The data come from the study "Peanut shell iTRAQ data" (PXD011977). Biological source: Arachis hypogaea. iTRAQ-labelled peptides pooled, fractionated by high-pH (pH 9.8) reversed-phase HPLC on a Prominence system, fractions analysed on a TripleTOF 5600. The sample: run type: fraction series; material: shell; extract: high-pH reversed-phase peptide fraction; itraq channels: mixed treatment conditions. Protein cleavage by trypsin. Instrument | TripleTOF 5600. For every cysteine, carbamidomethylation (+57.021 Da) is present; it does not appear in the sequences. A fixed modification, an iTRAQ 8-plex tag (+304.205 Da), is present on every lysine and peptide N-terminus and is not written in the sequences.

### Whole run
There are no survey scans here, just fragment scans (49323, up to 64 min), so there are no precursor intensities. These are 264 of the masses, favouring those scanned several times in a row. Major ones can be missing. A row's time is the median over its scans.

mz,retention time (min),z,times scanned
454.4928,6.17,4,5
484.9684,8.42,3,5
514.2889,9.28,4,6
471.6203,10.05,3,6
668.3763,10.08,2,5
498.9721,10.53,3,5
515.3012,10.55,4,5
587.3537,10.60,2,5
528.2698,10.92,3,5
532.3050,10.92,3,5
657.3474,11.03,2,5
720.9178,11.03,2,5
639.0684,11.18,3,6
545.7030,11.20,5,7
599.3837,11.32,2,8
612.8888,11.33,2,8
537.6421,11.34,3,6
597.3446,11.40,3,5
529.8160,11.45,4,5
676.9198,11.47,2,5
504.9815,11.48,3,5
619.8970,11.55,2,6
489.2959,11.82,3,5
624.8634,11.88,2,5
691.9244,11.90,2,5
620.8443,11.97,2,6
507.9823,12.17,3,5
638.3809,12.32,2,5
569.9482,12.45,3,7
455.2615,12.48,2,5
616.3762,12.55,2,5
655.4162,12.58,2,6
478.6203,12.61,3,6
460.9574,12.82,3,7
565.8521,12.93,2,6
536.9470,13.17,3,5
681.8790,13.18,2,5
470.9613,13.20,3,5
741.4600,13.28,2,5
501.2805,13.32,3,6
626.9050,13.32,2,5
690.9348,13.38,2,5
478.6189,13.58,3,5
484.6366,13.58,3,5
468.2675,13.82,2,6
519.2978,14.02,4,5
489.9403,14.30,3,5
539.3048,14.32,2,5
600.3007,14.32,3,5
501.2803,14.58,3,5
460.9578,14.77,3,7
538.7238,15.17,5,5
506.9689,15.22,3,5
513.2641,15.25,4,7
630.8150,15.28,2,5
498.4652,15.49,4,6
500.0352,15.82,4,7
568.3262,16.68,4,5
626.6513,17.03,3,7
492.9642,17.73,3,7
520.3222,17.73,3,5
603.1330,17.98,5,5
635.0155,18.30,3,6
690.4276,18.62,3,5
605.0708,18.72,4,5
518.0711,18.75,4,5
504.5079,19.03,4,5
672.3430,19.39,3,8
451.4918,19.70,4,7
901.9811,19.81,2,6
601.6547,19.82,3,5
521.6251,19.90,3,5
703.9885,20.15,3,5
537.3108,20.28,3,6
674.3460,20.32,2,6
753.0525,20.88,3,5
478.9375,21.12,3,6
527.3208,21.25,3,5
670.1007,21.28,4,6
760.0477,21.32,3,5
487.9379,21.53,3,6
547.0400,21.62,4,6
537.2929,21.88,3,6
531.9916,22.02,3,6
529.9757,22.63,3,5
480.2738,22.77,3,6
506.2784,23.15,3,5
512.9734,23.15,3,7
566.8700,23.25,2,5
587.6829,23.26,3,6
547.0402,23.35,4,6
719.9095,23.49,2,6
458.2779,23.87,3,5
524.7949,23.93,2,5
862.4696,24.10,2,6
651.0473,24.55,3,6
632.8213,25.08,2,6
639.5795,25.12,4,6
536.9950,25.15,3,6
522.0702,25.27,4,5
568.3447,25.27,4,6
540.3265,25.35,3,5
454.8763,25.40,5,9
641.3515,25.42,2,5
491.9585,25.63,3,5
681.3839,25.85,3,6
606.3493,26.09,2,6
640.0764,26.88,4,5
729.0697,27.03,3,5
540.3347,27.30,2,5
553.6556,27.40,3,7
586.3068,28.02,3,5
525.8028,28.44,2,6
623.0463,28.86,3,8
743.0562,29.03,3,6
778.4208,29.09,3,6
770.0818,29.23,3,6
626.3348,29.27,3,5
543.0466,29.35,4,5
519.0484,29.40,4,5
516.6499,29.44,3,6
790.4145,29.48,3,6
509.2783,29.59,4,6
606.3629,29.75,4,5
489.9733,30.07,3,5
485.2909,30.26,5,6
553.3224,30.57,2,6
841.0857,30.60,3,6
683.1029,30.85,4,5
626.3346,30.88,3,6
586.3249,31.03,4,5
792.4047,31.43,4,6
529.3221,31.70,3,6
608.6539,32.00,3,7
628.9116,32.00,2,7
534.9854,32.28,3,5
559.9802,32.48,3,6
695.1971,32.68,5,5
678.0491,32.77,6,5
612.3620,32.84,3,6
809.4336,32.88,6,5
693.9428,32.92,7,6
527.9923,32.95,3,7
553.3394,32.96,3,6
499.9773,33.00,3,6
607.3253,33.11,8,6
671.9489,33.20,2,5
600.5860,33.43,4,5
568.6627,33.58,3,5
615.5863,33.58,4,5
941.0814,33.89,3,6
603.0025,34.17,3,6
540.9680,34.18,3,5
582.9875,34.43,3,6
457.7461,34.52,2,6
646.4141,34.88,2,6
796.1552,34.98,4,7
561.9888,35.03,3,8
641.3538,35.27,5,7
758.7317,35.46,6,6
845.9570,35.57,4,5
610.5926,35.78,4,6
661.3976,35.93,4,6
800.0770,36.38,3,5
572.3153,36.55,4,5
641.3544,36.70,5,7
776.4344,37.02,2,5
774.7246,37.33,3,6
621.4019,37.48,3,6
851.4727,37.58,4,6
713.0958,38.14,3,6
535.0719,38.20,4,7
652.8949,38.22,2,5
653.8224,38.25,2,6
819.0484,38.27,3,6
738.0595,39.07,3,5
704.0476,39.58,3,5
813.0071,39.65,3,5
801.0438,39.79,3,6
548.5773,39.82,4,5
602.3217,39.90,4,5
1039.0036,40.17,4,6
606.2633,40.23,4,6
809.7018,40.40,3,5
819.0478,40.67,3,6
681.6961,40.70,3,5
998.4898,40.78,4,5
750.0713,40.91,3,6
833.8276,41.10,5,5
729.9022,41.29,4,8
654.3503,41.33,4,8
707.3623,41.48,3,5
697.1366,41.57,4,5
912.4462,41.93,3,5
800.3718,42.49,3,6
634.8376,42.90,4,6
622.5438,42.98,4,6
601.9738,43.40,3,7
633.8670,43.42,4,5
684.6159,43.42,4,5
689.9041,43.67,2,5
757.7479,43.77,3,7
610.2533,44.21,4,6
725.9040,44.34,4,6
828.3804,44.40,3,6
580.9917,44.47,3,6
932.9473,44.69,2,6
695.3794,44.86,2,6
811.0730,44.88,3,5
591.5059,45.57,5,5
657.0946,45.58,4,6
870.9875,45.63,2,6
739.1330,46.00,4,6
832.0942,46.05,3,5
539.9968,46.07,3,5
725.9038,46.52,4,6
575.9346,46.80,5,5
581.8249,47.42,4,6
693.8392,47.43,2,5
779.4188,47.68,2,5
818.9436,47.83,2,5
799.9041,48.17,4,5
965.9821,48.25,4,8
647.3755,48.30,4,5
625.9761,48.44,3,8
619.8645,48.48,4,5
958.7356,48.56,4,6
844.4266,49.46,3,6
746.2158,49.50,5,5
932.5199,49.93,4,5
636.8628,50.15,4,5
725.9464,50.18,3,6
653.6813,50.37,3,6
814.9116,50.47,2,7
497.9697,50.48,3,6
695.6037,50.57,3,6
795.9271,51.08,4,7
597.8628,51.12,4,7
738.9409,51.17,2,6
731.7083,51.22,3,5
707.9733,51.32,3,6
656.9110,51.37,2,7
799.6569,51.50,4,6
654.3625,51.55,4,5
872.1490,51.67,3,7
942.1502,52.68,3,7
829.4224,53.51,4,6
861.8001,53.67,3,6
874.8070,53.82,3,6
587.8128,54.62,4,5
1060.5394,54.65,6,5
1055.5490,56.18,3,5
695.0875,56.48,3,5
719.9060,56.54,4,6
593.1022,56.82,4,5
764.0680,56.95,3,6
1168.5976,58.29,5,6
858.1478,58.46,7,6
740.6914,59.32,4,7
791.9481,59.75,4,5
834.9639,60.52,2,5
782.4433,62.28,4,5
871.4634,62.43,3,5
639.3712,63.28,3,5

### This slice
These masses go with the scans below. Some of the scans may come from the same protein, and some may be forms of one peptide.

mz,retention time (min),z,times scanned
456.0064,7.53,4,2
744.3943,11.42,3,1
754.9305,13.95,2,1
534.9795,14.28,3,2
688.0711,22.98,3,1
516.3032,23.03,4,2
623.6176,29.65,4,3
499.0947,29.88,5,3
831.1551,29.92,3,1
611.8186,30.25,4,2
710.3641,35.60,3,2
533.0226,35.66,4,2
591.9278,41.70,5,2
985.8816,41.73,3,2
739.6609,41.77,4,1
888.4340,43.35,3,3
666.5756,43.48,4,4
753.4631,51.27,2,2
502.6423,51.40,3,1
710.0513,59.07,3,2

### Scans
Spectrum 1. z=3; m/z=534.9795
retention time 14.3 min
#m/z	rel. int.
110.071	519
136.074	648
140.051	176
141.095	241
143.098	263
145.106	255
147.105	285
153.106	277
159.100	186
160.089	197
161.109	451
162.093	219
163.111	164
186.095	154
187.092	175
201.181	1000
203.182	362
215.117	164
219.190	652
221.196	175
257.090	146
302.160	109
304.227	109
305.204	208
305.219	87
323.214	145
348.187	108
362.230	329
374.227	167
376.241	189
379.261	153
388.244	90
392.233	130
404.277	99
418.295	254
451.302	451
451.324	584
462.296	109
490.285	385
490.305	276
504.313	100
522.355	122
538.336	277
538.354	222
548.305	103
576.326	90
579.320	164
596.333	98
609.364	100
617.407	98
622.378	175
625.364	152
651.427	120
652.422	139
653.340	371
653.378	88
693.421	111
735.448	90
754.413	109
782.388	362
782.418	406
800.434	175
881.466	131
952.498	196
Suggested sequence: GQYEVALSK
Certainty: high
From: N-alpha-acetyltransferase (Ahy_B09g094773, A0A444XCT0)
Matched peaks: imm(Y) 136.07; b1 362.23; y1 451.32; a2 462.30; b2 490.29; y2 538.35; a3 625.36; y3 651.43; b3 653.34; b4 782.39; b5 881.47; b6 952.50

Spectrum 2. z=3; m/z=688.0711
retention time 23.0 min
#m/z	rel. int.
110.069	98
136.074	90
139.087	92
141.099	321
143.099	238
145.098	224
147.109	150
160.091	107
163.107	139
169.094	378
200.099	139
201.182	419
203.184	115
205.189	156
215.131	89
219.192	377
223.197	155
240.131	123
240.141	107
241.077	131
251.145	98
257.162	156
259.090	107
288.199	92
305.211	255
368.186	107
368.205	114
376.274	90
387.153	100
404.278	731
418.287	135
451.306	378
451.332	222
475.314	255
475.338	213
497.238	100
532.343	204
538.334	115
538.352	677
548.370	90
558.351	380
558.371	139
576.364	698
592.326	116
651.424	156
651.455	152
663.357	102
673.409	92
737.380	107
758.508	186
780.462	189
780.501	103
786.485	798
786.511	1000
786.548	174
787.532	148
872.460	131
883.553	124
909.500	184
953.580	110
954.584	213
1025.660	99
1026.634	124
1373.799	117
Suggested sequence: VATPLPAAQEELSK
Certainty: high
From: GBF-interacting protein 1 N-terminal domain-containing protein (Ahy_A07g032937, A0A445C854)
Matched peaks: internal-PAA 240.13; tag ion 305.21; b1 404.28; y1 451.31; b2 475.31; y2 538.35; a3 548.37; b3-18 558.35; b3 576.36; y3 651.42; b4 673.41; y4 780.46; b5 786.51; b6 883.55; y5 909.50; b7 954.58

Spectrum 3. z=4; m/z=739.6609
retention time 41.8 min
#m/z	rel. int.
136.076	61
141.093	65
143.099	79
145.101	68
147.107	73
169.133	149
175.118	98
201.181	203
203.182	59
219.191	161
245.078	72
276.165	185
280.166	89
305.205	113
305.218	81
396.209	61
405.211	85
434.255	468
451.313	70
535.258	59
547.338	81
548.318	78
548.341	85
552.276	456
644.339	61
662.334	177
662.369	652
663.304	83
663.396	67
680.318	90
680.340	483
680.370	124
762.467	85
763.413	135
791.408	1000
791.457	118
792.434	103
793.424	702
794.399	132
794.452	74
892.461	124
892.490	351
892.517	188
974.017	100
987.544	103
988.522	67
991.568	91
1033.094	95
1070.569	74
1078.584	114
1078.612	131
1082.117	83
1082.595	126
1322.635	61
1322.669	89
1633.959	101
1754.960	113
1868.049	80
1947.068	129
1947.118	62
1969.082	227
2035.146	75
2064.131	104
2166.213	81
Suggested sequence: ELDEPVTLKDESVVLQFETR
Certainty: high
From: Calnexin homolog (Ahy_A03g012339, A0A445DT61)
Matched peaks: y1 175.12; internal-DE 245.08; y2 276.17; y3 405.21; b1 434.26; y4-17 535.26; b2 547.34; y4 552.28; y5-18 662.33; b3 662.37; y5-17 663.30; y5 680.34; internal-TLKD 762.47; a4 763.41; b4 791.41; y6 793.42; y7 892.49; b12-18^2 974.02; b6 987.54; y8 991.57; b7-18 1070.57; y9 1078.58; b14^2 1082.12; y11 1322.67; b9 1633.96; y12 1754.96; y13 1868.05; b12-18 1947.07; y14 1969.08; b13 2064.13

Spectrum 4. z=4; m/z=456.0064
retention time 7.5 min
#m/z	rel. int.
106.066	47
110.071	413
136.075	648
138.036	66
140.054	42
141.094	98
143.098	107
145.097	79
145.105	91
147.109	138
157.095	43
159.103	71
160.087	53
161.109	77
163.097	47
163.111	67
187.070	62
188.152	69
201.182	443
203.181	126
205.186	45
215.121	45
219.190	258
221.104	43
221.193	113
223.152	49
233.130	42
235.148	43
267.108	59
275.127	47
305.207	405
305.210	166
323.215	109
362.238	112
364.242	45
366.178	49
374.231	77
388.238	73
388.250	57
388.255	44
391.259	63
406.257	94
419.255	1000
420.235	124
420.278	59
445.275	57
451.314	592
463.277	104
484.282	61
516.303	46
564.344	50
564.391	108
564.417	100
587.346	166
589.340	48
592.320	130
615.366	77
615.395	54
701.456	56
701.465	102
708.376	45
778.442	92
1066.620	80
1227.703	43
Suggested sequence: TGEYVEHHLK
Certainty: high
From: Calnexin homolog (Ahy_A03g012339, A0A445DT61)
Matched peaks: imm(H) 110.07; imm(Y) 136.08; tag ion 305.21; b1 406.26; y1 451.31; b2 463.28; y5^2 484.28; y2 564.39; b3 592.32; y3 701.46; y9^2 708.38; y6 1066.62

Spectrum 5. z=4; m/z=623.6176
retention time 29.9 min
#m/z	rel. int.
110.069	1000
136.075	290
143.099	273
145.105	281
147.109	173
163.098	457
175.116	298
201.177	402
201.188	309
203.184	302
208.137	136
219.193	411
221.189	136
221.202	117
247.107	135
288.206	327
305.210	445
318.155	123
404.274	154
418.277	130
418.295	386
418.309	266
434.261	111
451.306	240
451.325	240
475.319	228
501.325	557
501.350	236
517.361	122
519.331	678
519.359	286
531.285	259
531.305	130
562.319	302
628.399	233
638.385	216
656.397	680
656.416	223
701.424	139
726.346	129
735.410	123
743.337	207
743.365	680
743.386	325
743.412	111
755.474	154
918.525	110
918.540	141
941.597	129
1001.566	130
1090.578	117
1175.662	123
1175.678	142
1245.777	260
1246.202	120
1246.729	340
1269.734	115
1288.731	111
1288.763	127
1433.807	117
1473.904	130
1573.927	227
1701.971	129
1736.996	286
Suggested sequence: LTHVYTAILKPDNELR
Certainty: high
From: Calnexin homolog (Ahy_A03g012339, A0A445DT61)
Matched peaks: imm(H) 110.07; imm(Y) 136.08; y1 175.12; y2 288.21; tag ion 305.21; b1 418.30; b2-18 501.33; y4 531.29; a3 628.40; b3-18 638.39; b3 656.40; y9^2 701.42; y6-17 726.35; b14^3 735.41; y6 743.37; b4 755.47; y13^2 918.53; b5 918.54; b6-18 1001.57; y7 1175.66; y8 1288.76; y11 1573.93; y12 1737.00

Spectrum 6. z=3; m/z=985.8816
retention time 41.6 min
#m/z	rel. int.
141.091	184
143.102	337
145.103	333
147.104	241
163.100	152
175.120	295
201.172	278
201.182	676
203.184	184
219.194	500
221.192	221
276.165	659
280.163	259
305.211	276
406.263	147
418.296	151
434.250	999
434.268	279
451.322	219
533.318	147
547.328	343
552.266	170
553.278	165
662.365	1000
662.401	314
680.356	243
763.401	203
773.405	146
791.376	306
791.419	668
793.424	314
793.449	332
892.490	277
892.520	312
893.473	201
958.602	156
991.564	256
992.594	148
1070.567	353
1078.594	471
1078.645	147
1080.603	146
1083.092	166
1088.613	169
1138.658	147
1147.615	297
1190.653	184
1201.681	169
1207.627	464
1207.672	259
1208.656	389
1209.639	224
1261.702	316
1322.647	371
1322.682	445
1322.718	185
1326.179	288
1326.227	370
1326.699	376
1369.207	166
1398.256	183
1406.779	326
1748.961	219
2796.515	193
Same neutral mass as scan 3, in a different charge state and at about the same time. Shared peaks include scan 3's b4, y1, y2, y6, y7, y8, y9 and y11.
Suggested sequence: ELDEPVTLKDESVVLQFETR
Certainty: high
From: Calnexin homolog (Ahy_A03g012339, A0A445DT61)
Matched peaks: y1 175.12; y2 276.17; tag ion 305.21; a1 406.26; b1 434.25; b3 662.37; b4-18 773.41; b4 791.42; y6 793.42; y7 892.49; y8 991.56; b7-18 1070.57; y9 1078.59; y16^2 1083.09; b15^2 1138.66; y17^2 1147.62; b8 1201.68; y10 1207.63; y19^2 1261.70; y11 1322.65; b10 1748.96

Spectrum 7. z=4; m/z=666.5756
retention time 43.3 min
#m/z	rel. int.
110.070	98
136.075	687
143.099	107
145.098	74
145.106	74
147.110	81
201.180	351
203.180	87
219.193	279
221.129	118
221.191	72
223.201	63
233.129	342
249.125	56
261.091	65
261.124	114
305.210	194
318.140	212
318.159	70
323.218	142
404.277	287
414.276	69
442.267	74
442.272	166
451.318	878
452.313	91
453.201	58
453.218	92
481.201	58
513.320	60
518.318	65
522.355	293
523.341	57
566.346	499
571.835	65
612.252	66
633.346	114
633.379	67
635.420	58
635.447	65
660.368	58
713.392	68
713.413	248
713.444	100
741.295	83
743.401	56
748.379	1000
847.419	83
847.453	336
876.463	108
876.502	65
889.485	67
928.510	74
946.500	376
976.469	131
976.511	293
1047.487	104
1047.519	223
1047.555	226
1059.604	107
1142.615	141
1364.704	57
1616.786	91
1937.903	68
Suggested sequence: VNDDVEAPYGYMEYFDK
Certainty: high
From: Bet v I/Major latex protein domain-containing protein (Ahy_A08g040444, A0A445BZL2)
Matched peaks: imm(Y) 136.08; internal-PY-28 233.13; internal-ME 261.09; internal-PY 261.12; tag ion 305.21; b1 404.28; y1 451.32; b2 518.32; y2 566.35; internal-PYGYM 612.25; b3 633.35; y3 713.41; internal-PYGYME 741.30; b4 748.38; b5 847.45; y4 876.46; b7 1047.52; y10 1616.79

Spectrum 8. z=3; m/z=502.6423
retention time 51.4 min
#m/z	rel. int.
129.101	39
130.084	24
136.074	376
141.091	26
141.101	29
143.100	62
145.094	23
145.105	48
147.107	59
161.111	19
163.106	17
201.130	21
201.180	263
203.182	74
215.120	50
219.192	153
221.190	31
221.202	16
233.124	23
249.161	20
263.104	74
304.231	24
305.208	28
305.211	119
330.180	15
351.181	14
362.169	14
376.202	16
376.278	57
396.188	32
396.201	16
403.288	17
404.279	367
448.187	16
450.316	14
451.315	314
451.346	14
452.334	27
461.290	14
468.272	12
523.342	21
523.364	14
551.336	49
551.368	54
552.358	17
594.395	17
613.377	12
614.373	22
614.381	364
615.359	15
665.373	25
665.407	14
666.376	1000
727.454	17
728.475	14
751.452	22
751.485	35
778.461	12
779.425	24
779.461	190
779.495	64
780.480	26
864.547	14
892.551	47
Suggested sequence: VFDLLYK
Certainty: high
From: Calnexin homolog (Ahy_A03g012339, A0A445DT61)
Matched peaks: imm(Y) 136.07; internal-FD 263.10; tag ion 305.21; b1 404.28; y1 451.32; a2 523.36; y2 614.38; b3 666.38; y3 727.45; b4 779.46; a5 864.55; b5 892.55

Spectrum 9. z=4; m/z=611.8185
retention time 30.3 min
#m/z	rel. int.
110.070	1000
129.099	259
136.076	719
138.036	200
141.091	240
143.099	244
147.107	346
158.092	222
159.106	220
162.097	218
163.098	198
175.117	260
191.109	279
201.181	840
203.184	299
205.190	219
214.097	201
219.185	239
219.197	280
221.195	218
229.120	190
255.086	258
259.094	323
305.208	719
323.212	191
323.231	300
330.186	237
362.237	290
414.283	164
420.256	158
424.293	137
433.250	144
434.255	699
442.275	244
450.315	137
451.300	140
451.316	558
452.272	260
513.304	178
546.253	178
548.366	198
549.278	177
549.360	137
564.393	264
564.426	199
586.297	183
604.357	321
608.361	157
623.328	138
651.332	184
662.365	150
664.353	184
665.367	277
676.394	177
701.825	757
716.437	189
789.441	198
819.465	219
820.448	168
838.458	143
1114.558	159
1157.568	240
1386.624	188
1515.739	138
Suggested sequence: EITGNHSDEDIYAMLK
Certainty: fairly high
From: GBF-interacting protein 1 N-terminal domain-containing protein (Ahy_A07g032937, A0A445C854)
Matched peaks: imm(H) 110.07; imm(Y) 136.08; b1 434.26; y1 451.32; y6-17^2 513.30; y2 564.39; b10^2 701.83; b5 819.47; b11 1515.74

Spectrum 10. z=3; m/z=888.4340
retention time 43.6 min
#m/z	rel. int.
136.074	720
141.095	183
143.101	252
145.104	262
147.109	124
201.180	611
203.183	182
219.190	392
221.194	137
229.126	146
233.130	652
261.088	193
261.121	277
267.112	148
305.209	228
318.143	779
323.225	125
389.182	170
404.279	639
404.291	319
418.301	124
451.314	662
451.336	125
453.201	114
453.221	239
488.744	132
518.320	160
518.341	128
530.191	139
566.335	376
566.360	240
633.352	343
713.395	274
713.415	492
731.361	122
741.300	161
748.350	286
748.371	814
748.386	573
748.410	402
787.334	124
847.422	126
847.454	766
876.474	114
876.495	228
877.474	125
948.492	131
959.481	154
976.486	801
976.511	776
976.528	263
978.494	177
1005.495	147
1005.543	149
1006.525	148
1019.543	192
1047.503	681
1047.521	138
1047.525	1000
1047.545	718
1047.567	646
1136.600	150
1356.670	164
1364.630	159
Same neutral mass as scan 7, at another charge and at about the same time. The peaks in common include scan 7's b3, b4, b5, b7, y1, y2, y3 and y4.
Suggested sequence: VNDDVEAPYGYMEYFDK
Certainty: high
From: Bet v I/Major latex protein domain-containing protein (Ahy_A08g040444, A0A445BZL2)
Matched peaks: imm(Y) 136.07; tag ion 305.21; internal-PYG 318.14; internal-APYG 389.18; b1 404.28; y1 451.31; b2 518.32; y2 566.34; b3 633.35; y3 713.42; b4-17 731.36; b4 748.37; b5 847.45; y4 876.47; y4 M+1 877.47; a6 948.49; b6-17 959.48; b6 976.49; b7 1047.53; y8 1356.67

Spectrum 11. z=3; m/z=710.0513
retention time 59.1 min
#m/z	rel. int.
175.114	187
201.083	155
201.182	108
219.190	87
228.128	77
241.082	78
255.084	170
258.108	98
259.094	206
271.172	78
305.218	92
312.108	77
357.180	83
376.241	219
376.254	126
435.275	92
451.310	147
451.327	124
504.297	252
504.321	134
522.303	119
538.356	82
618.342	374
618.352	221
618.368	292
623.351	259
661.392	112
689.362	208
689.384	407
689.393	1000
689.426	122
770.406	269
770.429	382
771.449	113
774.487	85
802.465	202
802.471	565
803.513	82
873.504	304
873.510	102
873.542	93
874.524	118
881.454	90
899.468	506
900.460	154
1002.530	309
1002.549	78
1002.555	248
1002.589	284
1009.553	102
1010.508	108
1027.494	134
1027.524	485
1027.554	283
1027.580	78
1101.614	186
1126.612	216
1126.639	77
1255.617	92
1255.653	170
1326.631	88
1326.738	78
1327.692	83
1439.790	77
Suggested sequence: AQNALAEVQEFTSFLR
Certainty: high
From: Arogenate dehydratase (Ahy_B08g093950, A0A444Y7L1)
Matched peaks: y2-17 271.17; b1 376.25; y3 435.28; y4-18 504.30; y4 522.30; b3 618.35; y5 623.35; a4 661.39; b4 689.38; y6 770.43; b5 802.47; b6 873.51; y7-18 881.45; y7 899.47; b7 1002.56; y8-17 1010.51; y8 1027.52; b8 1101.61; y10 1255.62

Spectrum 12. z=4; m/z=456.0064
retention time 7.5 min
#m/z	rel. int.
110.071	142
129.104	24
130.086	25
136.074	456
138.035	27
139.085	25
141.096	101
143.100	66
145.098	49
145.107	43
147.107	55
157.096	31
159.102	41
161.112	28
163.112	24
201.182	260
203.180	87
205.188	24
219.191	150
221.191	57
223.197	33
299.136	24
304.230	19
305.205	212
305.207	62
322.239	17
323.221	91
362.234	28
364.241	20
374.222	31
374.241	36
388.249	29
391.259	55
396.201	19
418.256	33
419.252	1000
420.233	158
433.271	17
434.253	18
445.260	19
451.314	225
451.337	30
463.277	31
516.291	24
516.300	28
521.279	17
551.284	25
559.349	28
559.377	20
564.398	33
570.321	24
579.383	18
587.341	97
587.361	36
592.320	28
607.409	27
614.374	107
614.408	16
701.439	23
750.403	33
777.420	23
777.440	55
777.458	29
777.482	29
The same precursor as scan 4 and at about the same time. Shared peaks include that scan's b2, b3, y1 and y2.
Suggested sequence: TGEYVEHHLK
Certainty: fairly high
From: Calnexin homolog (Ahy_A03g012339, A0A445DT61)
Matched peaks: imm(H) 110.07; imm(Y) 136.07; y1 451.31; b2 463.28; y2 564.40; b3 592.32

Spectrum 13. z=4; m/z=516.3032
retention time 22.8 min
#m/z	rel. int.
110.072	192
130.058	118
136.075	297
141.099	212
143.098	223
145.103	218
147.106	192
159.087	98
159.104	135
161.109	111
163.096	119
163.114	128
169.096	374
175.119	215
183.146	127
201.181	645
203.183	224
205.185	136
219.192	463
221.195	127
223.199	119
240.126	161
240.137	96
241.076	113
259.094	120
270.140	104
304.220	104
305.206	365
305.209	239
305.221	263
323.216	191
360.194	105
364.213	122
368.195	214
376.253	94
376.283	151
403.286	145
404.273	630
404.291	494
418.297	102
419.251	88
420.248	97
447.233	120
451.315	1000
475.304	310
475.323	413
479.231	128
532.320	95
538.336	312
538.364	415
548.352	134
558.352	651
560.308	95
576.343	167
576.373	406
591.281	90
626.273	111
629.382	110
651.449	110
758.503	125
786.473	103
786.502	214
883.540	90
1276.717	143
Same neutral mass as scan 2, at another charge and at about the same time. The peaks in common include that scan's b1, b2, b3, b5, b6 and y1.
Suggested sequence: VATPLPAAQEELSK
Certainty: fairly high
From: GBF-interacting protein 1 N-terminal domain-containing protein (Ahy_A07g032937, A0A445C854)
Matched peaks: internal-PAAQ 368.20; a1 376.28; b1 404.27; y1 451.32; b2 475.32; b3-18 558.35; b3 576.37; a5 758.50; b5 786.50; b6 883.54; y9 1276.72

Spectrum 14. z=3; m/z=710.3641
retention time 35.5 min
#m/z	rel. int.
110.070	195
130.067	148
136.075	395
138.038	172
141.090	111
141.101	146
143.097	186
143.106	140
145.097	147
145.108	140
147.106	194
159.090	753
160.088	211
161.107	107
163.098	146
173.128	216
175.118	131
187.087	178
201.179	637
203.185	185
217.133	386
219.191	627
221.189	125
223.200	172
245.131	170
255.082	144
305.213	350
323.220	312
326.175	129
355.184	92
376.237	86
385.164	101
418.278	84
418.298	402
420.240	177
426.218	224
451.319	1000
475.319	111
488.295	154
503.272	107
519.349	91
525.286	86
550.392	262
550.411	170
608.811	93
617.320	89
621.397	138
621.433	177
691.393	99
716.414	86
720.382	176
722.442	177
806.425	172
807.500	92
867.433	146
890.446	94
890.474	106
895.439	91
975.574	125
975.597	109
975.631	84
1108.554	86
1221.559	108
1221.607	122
Suggested sequence: ITGDDWDNWGDVK
Certainty: high
From: alpha-galactosidase (Ahy_B03g062306, A0A444ZU63)
Matched peaks: imm(W) 159.09; tag ion 305.21; b1 418.30; y1 451.32; y6-17^2 503.27; b2 519.35; y2 550.39; b4 691.39; y4 722.44; b5 806.43; b8 1221.56

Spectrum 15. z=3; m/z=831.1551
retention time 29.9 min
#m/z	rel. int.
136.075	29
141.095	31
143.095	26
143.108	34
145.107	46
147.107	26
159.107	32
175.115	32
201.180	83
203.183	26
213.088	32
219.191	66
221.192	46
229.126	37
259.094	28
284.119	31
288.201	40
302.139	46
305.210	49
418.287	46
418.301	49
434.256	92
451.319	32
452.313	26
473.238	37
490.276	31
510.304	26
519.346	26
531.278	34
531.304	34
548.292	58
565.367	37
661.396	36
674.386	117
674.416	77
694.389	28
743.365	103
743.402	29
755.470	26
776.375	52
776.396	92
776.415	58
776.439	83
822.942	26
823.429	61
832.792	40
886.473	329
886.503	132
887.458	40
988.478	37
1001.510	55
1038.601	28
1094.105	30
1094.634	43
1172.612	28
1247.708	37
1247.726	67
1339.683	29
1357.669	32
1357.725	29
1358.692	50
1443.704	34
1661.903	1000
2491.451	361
Same neutral mass as scan 5, at another charge and at about the same time. Shared peaks include scan 5's b1, b4, y2 and y6.
Suggested sequence: LTHVYTAILKPDNELR
Certainty: fairly high
From: Calnexin homolog (Ahy_A03g012339, A0A445DT61)
Matched peaks: imm(Y) 136.08; y2 288.20; tag ion 305.21; b1 418.30; b6^2 510.30; b2 519.35; y6 743.37; b4 755.47; b14-17^2 1094.11; precursor 2491.45
Apparently also in the isolation window: ENIDPDALPFAR, 2+, precursor 831.45. Ions: y4 490.28; b4 776.42; y8 886.47; y9 1001.51; b8 1172.61

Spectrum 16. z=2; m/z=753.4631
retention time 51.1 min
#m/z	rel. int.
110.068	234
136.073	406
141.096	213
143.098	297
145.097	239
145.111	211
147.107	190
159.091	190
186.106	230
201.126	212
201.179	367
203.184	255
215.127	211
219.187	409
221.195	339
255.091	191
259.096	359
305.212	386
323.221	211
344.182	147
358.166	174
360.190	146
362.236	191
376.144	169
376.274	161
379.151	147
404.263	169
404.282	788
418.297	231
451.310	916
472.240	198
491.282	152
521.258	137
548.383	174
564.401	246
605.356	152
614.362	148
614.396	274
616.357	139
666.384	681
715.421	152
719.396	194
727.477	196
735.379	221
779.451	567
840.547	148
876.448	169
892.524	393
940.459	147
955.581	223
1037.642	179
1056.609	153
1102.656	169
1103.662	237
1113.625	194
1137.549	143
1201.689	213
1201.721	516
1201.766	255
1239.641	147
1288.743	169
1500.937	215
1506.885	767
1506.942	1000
Same neutral mass as scan 8, at another charge and at about the same time. The peaks in common include that scan's b1, b3, b4 and y1.
Suggested sequence: VFDLLYK
Certainty: fairly high
From: Calnexin homolog (Ahy_A03g012339, A0A445DT61)
Matched peaks: imm(Y) 136.07; tag ion 305.21; b1 404.28; y1 451.31; b3 666.38; y3 727.48; b4 779.45; y4 840.55; y5 955.58; y6 1102.66

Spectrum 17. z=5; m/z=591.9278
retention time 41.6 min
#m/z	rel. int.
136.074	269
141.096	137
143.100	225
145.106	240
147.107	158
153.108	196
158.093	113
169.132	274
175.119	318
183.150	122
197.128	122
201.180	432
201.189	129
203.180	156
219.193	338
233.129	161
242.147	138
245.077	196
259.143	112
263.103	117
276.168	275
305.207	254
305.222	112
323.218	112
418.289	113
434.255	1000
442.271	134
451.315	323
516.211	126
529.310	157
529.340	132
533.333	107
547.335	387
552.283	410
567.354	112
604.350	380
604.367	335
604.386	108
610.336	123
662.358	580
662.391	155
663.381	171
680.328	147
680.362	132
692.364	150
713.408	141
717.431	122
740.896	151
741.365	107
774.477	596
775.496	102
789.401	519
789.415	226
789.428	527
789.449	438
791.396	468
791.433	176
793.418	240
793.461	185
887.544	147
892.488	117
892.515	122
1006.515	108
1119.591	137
Same neutral mass as scan 3, in a different charge state and at about the same time. Recurring here: that scan's b3, b4, y1, y2, y4, y5, y6 and y7.
Suggested sequence: ELDEPVTLKDESVVLQFETR
Certainty: high
From: Calnexin homolog (Ahy_A03g012339, A0A445DT61)
Matched peaks: y1-17 158.09; y1 175.12; y2-17 259.14; y2 276.17; b1 434.26; b2 547.34; y4 552.28; b3 662.36; y5 680.33; b4 791.40; y6 793.42; y7 892.49

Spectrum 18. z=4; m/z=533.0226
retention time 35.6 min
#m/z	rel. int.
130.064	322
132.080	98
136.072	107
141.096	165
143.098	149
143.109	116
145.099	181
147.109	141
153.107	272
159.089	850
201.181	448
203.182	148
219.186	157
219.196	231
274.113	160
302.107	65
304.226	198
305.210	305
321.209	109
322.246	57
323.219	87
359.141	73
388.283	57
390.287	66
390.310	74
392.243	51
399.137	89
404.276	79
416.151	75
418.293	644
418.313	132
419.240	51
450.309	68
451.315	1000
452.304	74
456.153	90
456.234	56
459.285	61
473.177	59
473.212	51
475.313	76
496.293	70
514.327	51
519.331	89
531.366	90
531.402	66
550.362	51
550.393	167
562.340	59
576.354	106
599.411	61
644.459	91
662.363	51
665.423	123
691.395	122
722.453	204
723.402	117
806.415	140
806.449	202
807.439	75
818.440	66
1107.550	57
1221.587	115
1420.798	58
Same neutral mass as scan 14, in a different charge state and at about the same time. Shared peaks include that scan's b1, b4, b5, y1 and y2.
Suggested sequence: ITGDDWDNWGDVK
Certainty: high
From: alpha-galactosidase (Ahy_B03g062306, A0A444ZU63)
Matched peaks: imm(W) 159.09; a1 390.31; b1 418.29; y1 451.32; internal-DNWG 473.18; y2 550.39; y3 665.42; b4 691.40; b5 806.42; b8 1221.59

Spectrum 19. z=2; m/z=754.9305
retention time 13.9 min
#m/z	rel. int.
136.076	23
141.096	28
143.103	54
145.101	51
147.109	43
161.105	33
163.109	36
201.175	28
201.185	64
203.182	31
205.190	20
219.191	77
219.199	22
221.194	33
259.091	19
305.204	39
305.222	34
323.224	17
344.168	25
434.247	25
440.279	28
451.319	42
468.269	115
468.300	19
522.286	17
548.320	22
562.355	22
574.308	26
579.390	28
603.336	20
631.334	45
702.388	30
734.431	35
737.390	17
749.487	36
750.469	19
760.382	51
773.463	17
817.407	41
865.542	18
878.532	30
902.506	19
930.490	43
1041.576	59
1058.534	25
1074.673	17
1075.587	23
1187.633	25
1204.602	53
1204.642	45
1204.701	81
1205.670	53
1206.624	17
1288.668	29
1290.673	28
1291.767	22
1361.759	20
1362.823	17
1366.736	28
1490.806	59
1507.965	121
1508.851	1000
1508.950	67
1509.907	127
Suggested sequence: YYEGLQK
Certainty: high
From: N-alpha-acetyltransferase (Ahy_B09g094773, A0A444XCT0)
Matched peaks: imm(Y) 136.08; a1 440.28; y1 451.32; b1 468.27; y2-17 562.36; a2 603.34; b2 631.33; y4 749.49; b3 760.38; b4 817.41; y5 878.53; b5 930.49; y6 1041.58; b6 1058.53; precursor 1508.85

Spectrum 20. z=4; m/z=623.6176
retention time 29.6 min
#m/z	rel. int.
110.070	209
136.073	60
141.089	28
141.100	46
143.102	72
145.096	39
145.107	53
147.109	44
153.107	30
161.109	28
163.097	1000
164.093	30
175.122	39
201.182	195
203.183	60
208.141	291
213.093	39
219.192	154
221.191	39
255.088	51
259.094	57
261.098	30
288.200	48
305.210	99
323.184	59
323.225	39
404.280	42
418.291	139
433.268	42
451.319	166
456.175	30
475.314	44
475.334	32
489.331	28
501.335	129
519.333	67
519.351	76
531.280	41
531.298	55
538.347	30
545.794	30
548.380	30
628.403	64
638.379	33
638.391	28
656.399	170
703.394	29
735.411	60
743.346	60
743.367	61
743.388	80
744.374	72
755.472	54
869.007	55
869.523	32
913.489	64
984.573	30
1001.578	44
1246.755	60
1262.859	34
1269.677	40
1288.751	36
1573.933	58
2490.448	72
Same precursor as scan 5 and at about the same time. The peaks in common include that scan's b4, b14^3, y1, y2, y4, y6, y8 and y11.
Suggested sequence: LTHVYTAILKPDNELR
Certainty: high
From: Calnexin homolog (Ahy_A03g012339, A0A445DT61)
Matched peaks: imm(H) 110.07; imm(Y) 136.07; y1 175.12; y2 288.20; tag ion 305.21; b1 418.29; internal-PDNE 456.18; b2-18 501.34; b2 519.35; y4 531.28; a3 628.40; b3-18 638.39; b3 656.40; b14^3 735.41; y6 743.37; b4 755.47; y12^2 869.01; b6-18 1001.58; y8 1288.75; y11 1573.93

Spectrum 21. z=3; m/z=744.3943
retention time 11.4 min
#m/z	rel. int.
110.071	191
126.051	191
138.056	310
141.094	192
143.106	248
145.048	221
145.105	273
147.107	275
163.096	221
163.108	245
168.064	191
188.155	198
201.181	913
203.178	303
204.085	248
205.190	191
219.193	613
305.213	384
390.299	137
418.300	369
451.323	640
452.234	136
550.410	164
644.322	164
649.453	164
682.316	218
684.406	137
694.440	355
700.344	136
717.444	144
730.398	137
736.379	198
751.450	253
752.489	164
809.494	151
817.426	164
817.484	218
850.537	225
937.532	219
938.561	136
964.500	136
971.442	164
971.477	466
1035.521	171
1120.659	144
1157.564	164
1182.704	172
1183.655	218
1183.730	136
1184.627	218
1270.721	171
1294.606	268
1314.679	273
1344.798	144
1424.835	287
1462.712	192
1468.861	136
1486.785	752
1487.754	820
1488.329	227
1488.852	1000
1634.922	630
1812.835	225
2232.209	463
Suggested sequence: LHEGDDWHSVGGSVK
Certainty: high
From: Bet v I/Major latex protein domain-containing protein (Ahy_A08g040444, A0A445BZL2)
Matched peaks: imm(H) 110.07; tag ion 305.21; a1 390.30; b1 418.30; y1 451.32; b9-18^2 682.32; b3 684.41; y4 694.44; y5 751.45; y6 850.54; b6 971.48; b7 1157.56; b8 1294.61; b10-18 1462.71

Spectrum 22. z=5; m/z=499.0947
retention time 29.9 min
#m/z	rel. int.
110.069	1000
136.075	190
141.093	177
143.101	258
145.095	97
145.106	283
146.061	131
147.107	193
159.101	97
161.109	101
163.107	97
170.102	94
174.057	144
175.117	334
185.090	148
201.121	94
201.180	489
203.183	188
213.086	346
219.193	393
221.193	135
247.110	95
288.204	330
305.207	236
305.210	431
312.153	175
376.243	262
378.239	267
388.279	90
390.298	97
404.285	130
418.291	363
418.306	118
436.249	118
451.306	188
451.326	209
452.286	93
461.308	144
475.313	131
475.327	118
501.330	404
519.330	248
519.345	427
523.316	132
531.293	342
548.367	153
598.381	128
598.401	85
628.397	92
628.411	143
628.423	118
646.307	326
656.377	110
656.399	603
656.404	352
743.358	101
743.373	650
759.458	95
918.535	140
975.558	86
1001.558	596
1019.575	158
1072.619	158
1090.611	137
The same neutral mass as scan 5, in a different charge state and at about the same time. Shared peaks include that scan's b1, b3, b5, y1, y2, y4 and y6.
Suggested sequence: LTHVYTAILKPDNELR
Certainty: high
From: Calnexin homolog (Ahy_A03g012339, A0A445DT61)
Matched peaks: imm(H) 110.07; imm(Y) 136.08; y1 175.12; internal-PD-28 185.09; internal-PD 213.09; y2 288.20; tag ion 305.21; b4^2 378.24; a1 390.30; b1 418.29; b2-18 501.33; b2 519.35; y4 531.29; a3 628.41; y5 646.31; b3 656.40; y6 743.37; b5 918.54; b6-18 1001.56; b6 1019.58; b7-18 1072.62; b7 1090.61

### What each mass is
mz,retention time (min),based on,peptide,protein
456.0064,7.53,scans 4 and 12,TGEYVEHHLK,Calnexin homolog (A0A445DT61)
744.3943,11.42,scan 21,LHEGDDWHSVGGSVK,Bet v I/Major latex protein domain-containing protein (A0A445BZL2)
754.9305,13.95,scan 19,YYEGLQK,N-alpha-acetyltransferase (A0A444XCT0)
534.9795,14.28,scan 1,GQYEVALSK,N-alpha-acetyltransferase (A0A444XCT0)
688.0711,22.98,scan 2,VATPLPAAQEELSK,GBF-interacting protein 1 N-terminal domain-containing protein (A0A445C854)
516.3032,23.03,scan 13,VATPLPAAQEELSK,GBF-interacting protein 1 N-terminal domain-containing protein (A0A445C854)
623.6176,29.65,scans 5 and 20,LTHVYTAILKPDNELR,Calnexin homolog (A0A445DT61)
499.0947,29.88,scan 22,LTHVYTAILKPDNELR,Calnexin homolog (A0A445DT61)
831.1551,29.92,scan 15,LTHVYTAILKPDNELR,Calnexin homolog (A0A445DT61)
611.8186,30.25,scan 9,EITGNHSDEDIYAMLK,GBF-interacting protein 1 N-terminal domain-containing protein (A0A445C854)
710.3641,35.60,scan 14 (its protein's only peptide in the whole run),ITGDDWDNWGDVK,alpha-galactosidase (A0A444ZU63) (rests on one peptide)
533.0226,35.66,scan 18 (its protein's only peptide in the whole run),ITGDDWDNWGDVK,alpha-galactosidase (A0A444ZU63) (rests on one peptide)
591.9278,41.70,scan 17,ELDEPVTLKDESVVLQFETR,Calnexin homolog (A0A445DT61)
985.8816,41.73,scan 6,ELDEPVTLKDESVVLQFETR,Calnexin homolog (A0A445DT61)
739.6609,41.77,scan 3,ELDEPVTLKDESVVLQFETR,Calnexin homolog (A0A445DT61)
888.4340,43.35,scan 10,VNDDVEAPYGYMEYFDK,Bet v I/Major latex protein domain-containing protein (A0A445BZL2)
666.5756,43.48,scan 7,VNDDVEAPYGYMEYFDK,Bet v I/Major latex protein domain-containing protein (A0A445BZL2)
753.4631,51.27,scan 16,VFDLLYK,Calnexin homolog (A0A445DT61)
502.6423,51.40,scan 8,VFDLLYK,Calnexin homolog (A0A445DT61)
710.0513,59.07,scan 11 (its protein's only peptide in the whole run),AQNALAEVQEFTSFLR,Arogenate dehydratase (A0A444Y7L1) (rests on one peptide)

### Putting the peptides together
- Scans 1 and 19: 2 peptides of N-alpha-acetyltransferase (Ahy_B09g094773, A0A444XCT0). These scans cover residues 259-265 and 394-402 of its 901 residues.
- Scans 2, 9 and 13: 2 peptides of GBF-interacting protein 1 N-terminal domain-containing protein (Ahy_A07g032937, A0A445C854). These scans cover residues 23-38 and 174-187 of its 932 residues.
- Scans 3, 4, 5, 6, 8, 12, 15, 16, 17, 20 and 22: 4 peptides of Calnexin homolog (Ahy_A03g012339, A0A445DT61). These scans cover residues 88-107, 166-175, 185-200 and 438-444 of its 542 residues.
- Scans 7, 10 and 21: 2 peptides of Bet v I/Major latex protein domain-containing protein (Ahy_A08g040444, A0A445BZL2). These scans cover residues 43-57 and 207-223 of its 237 residues.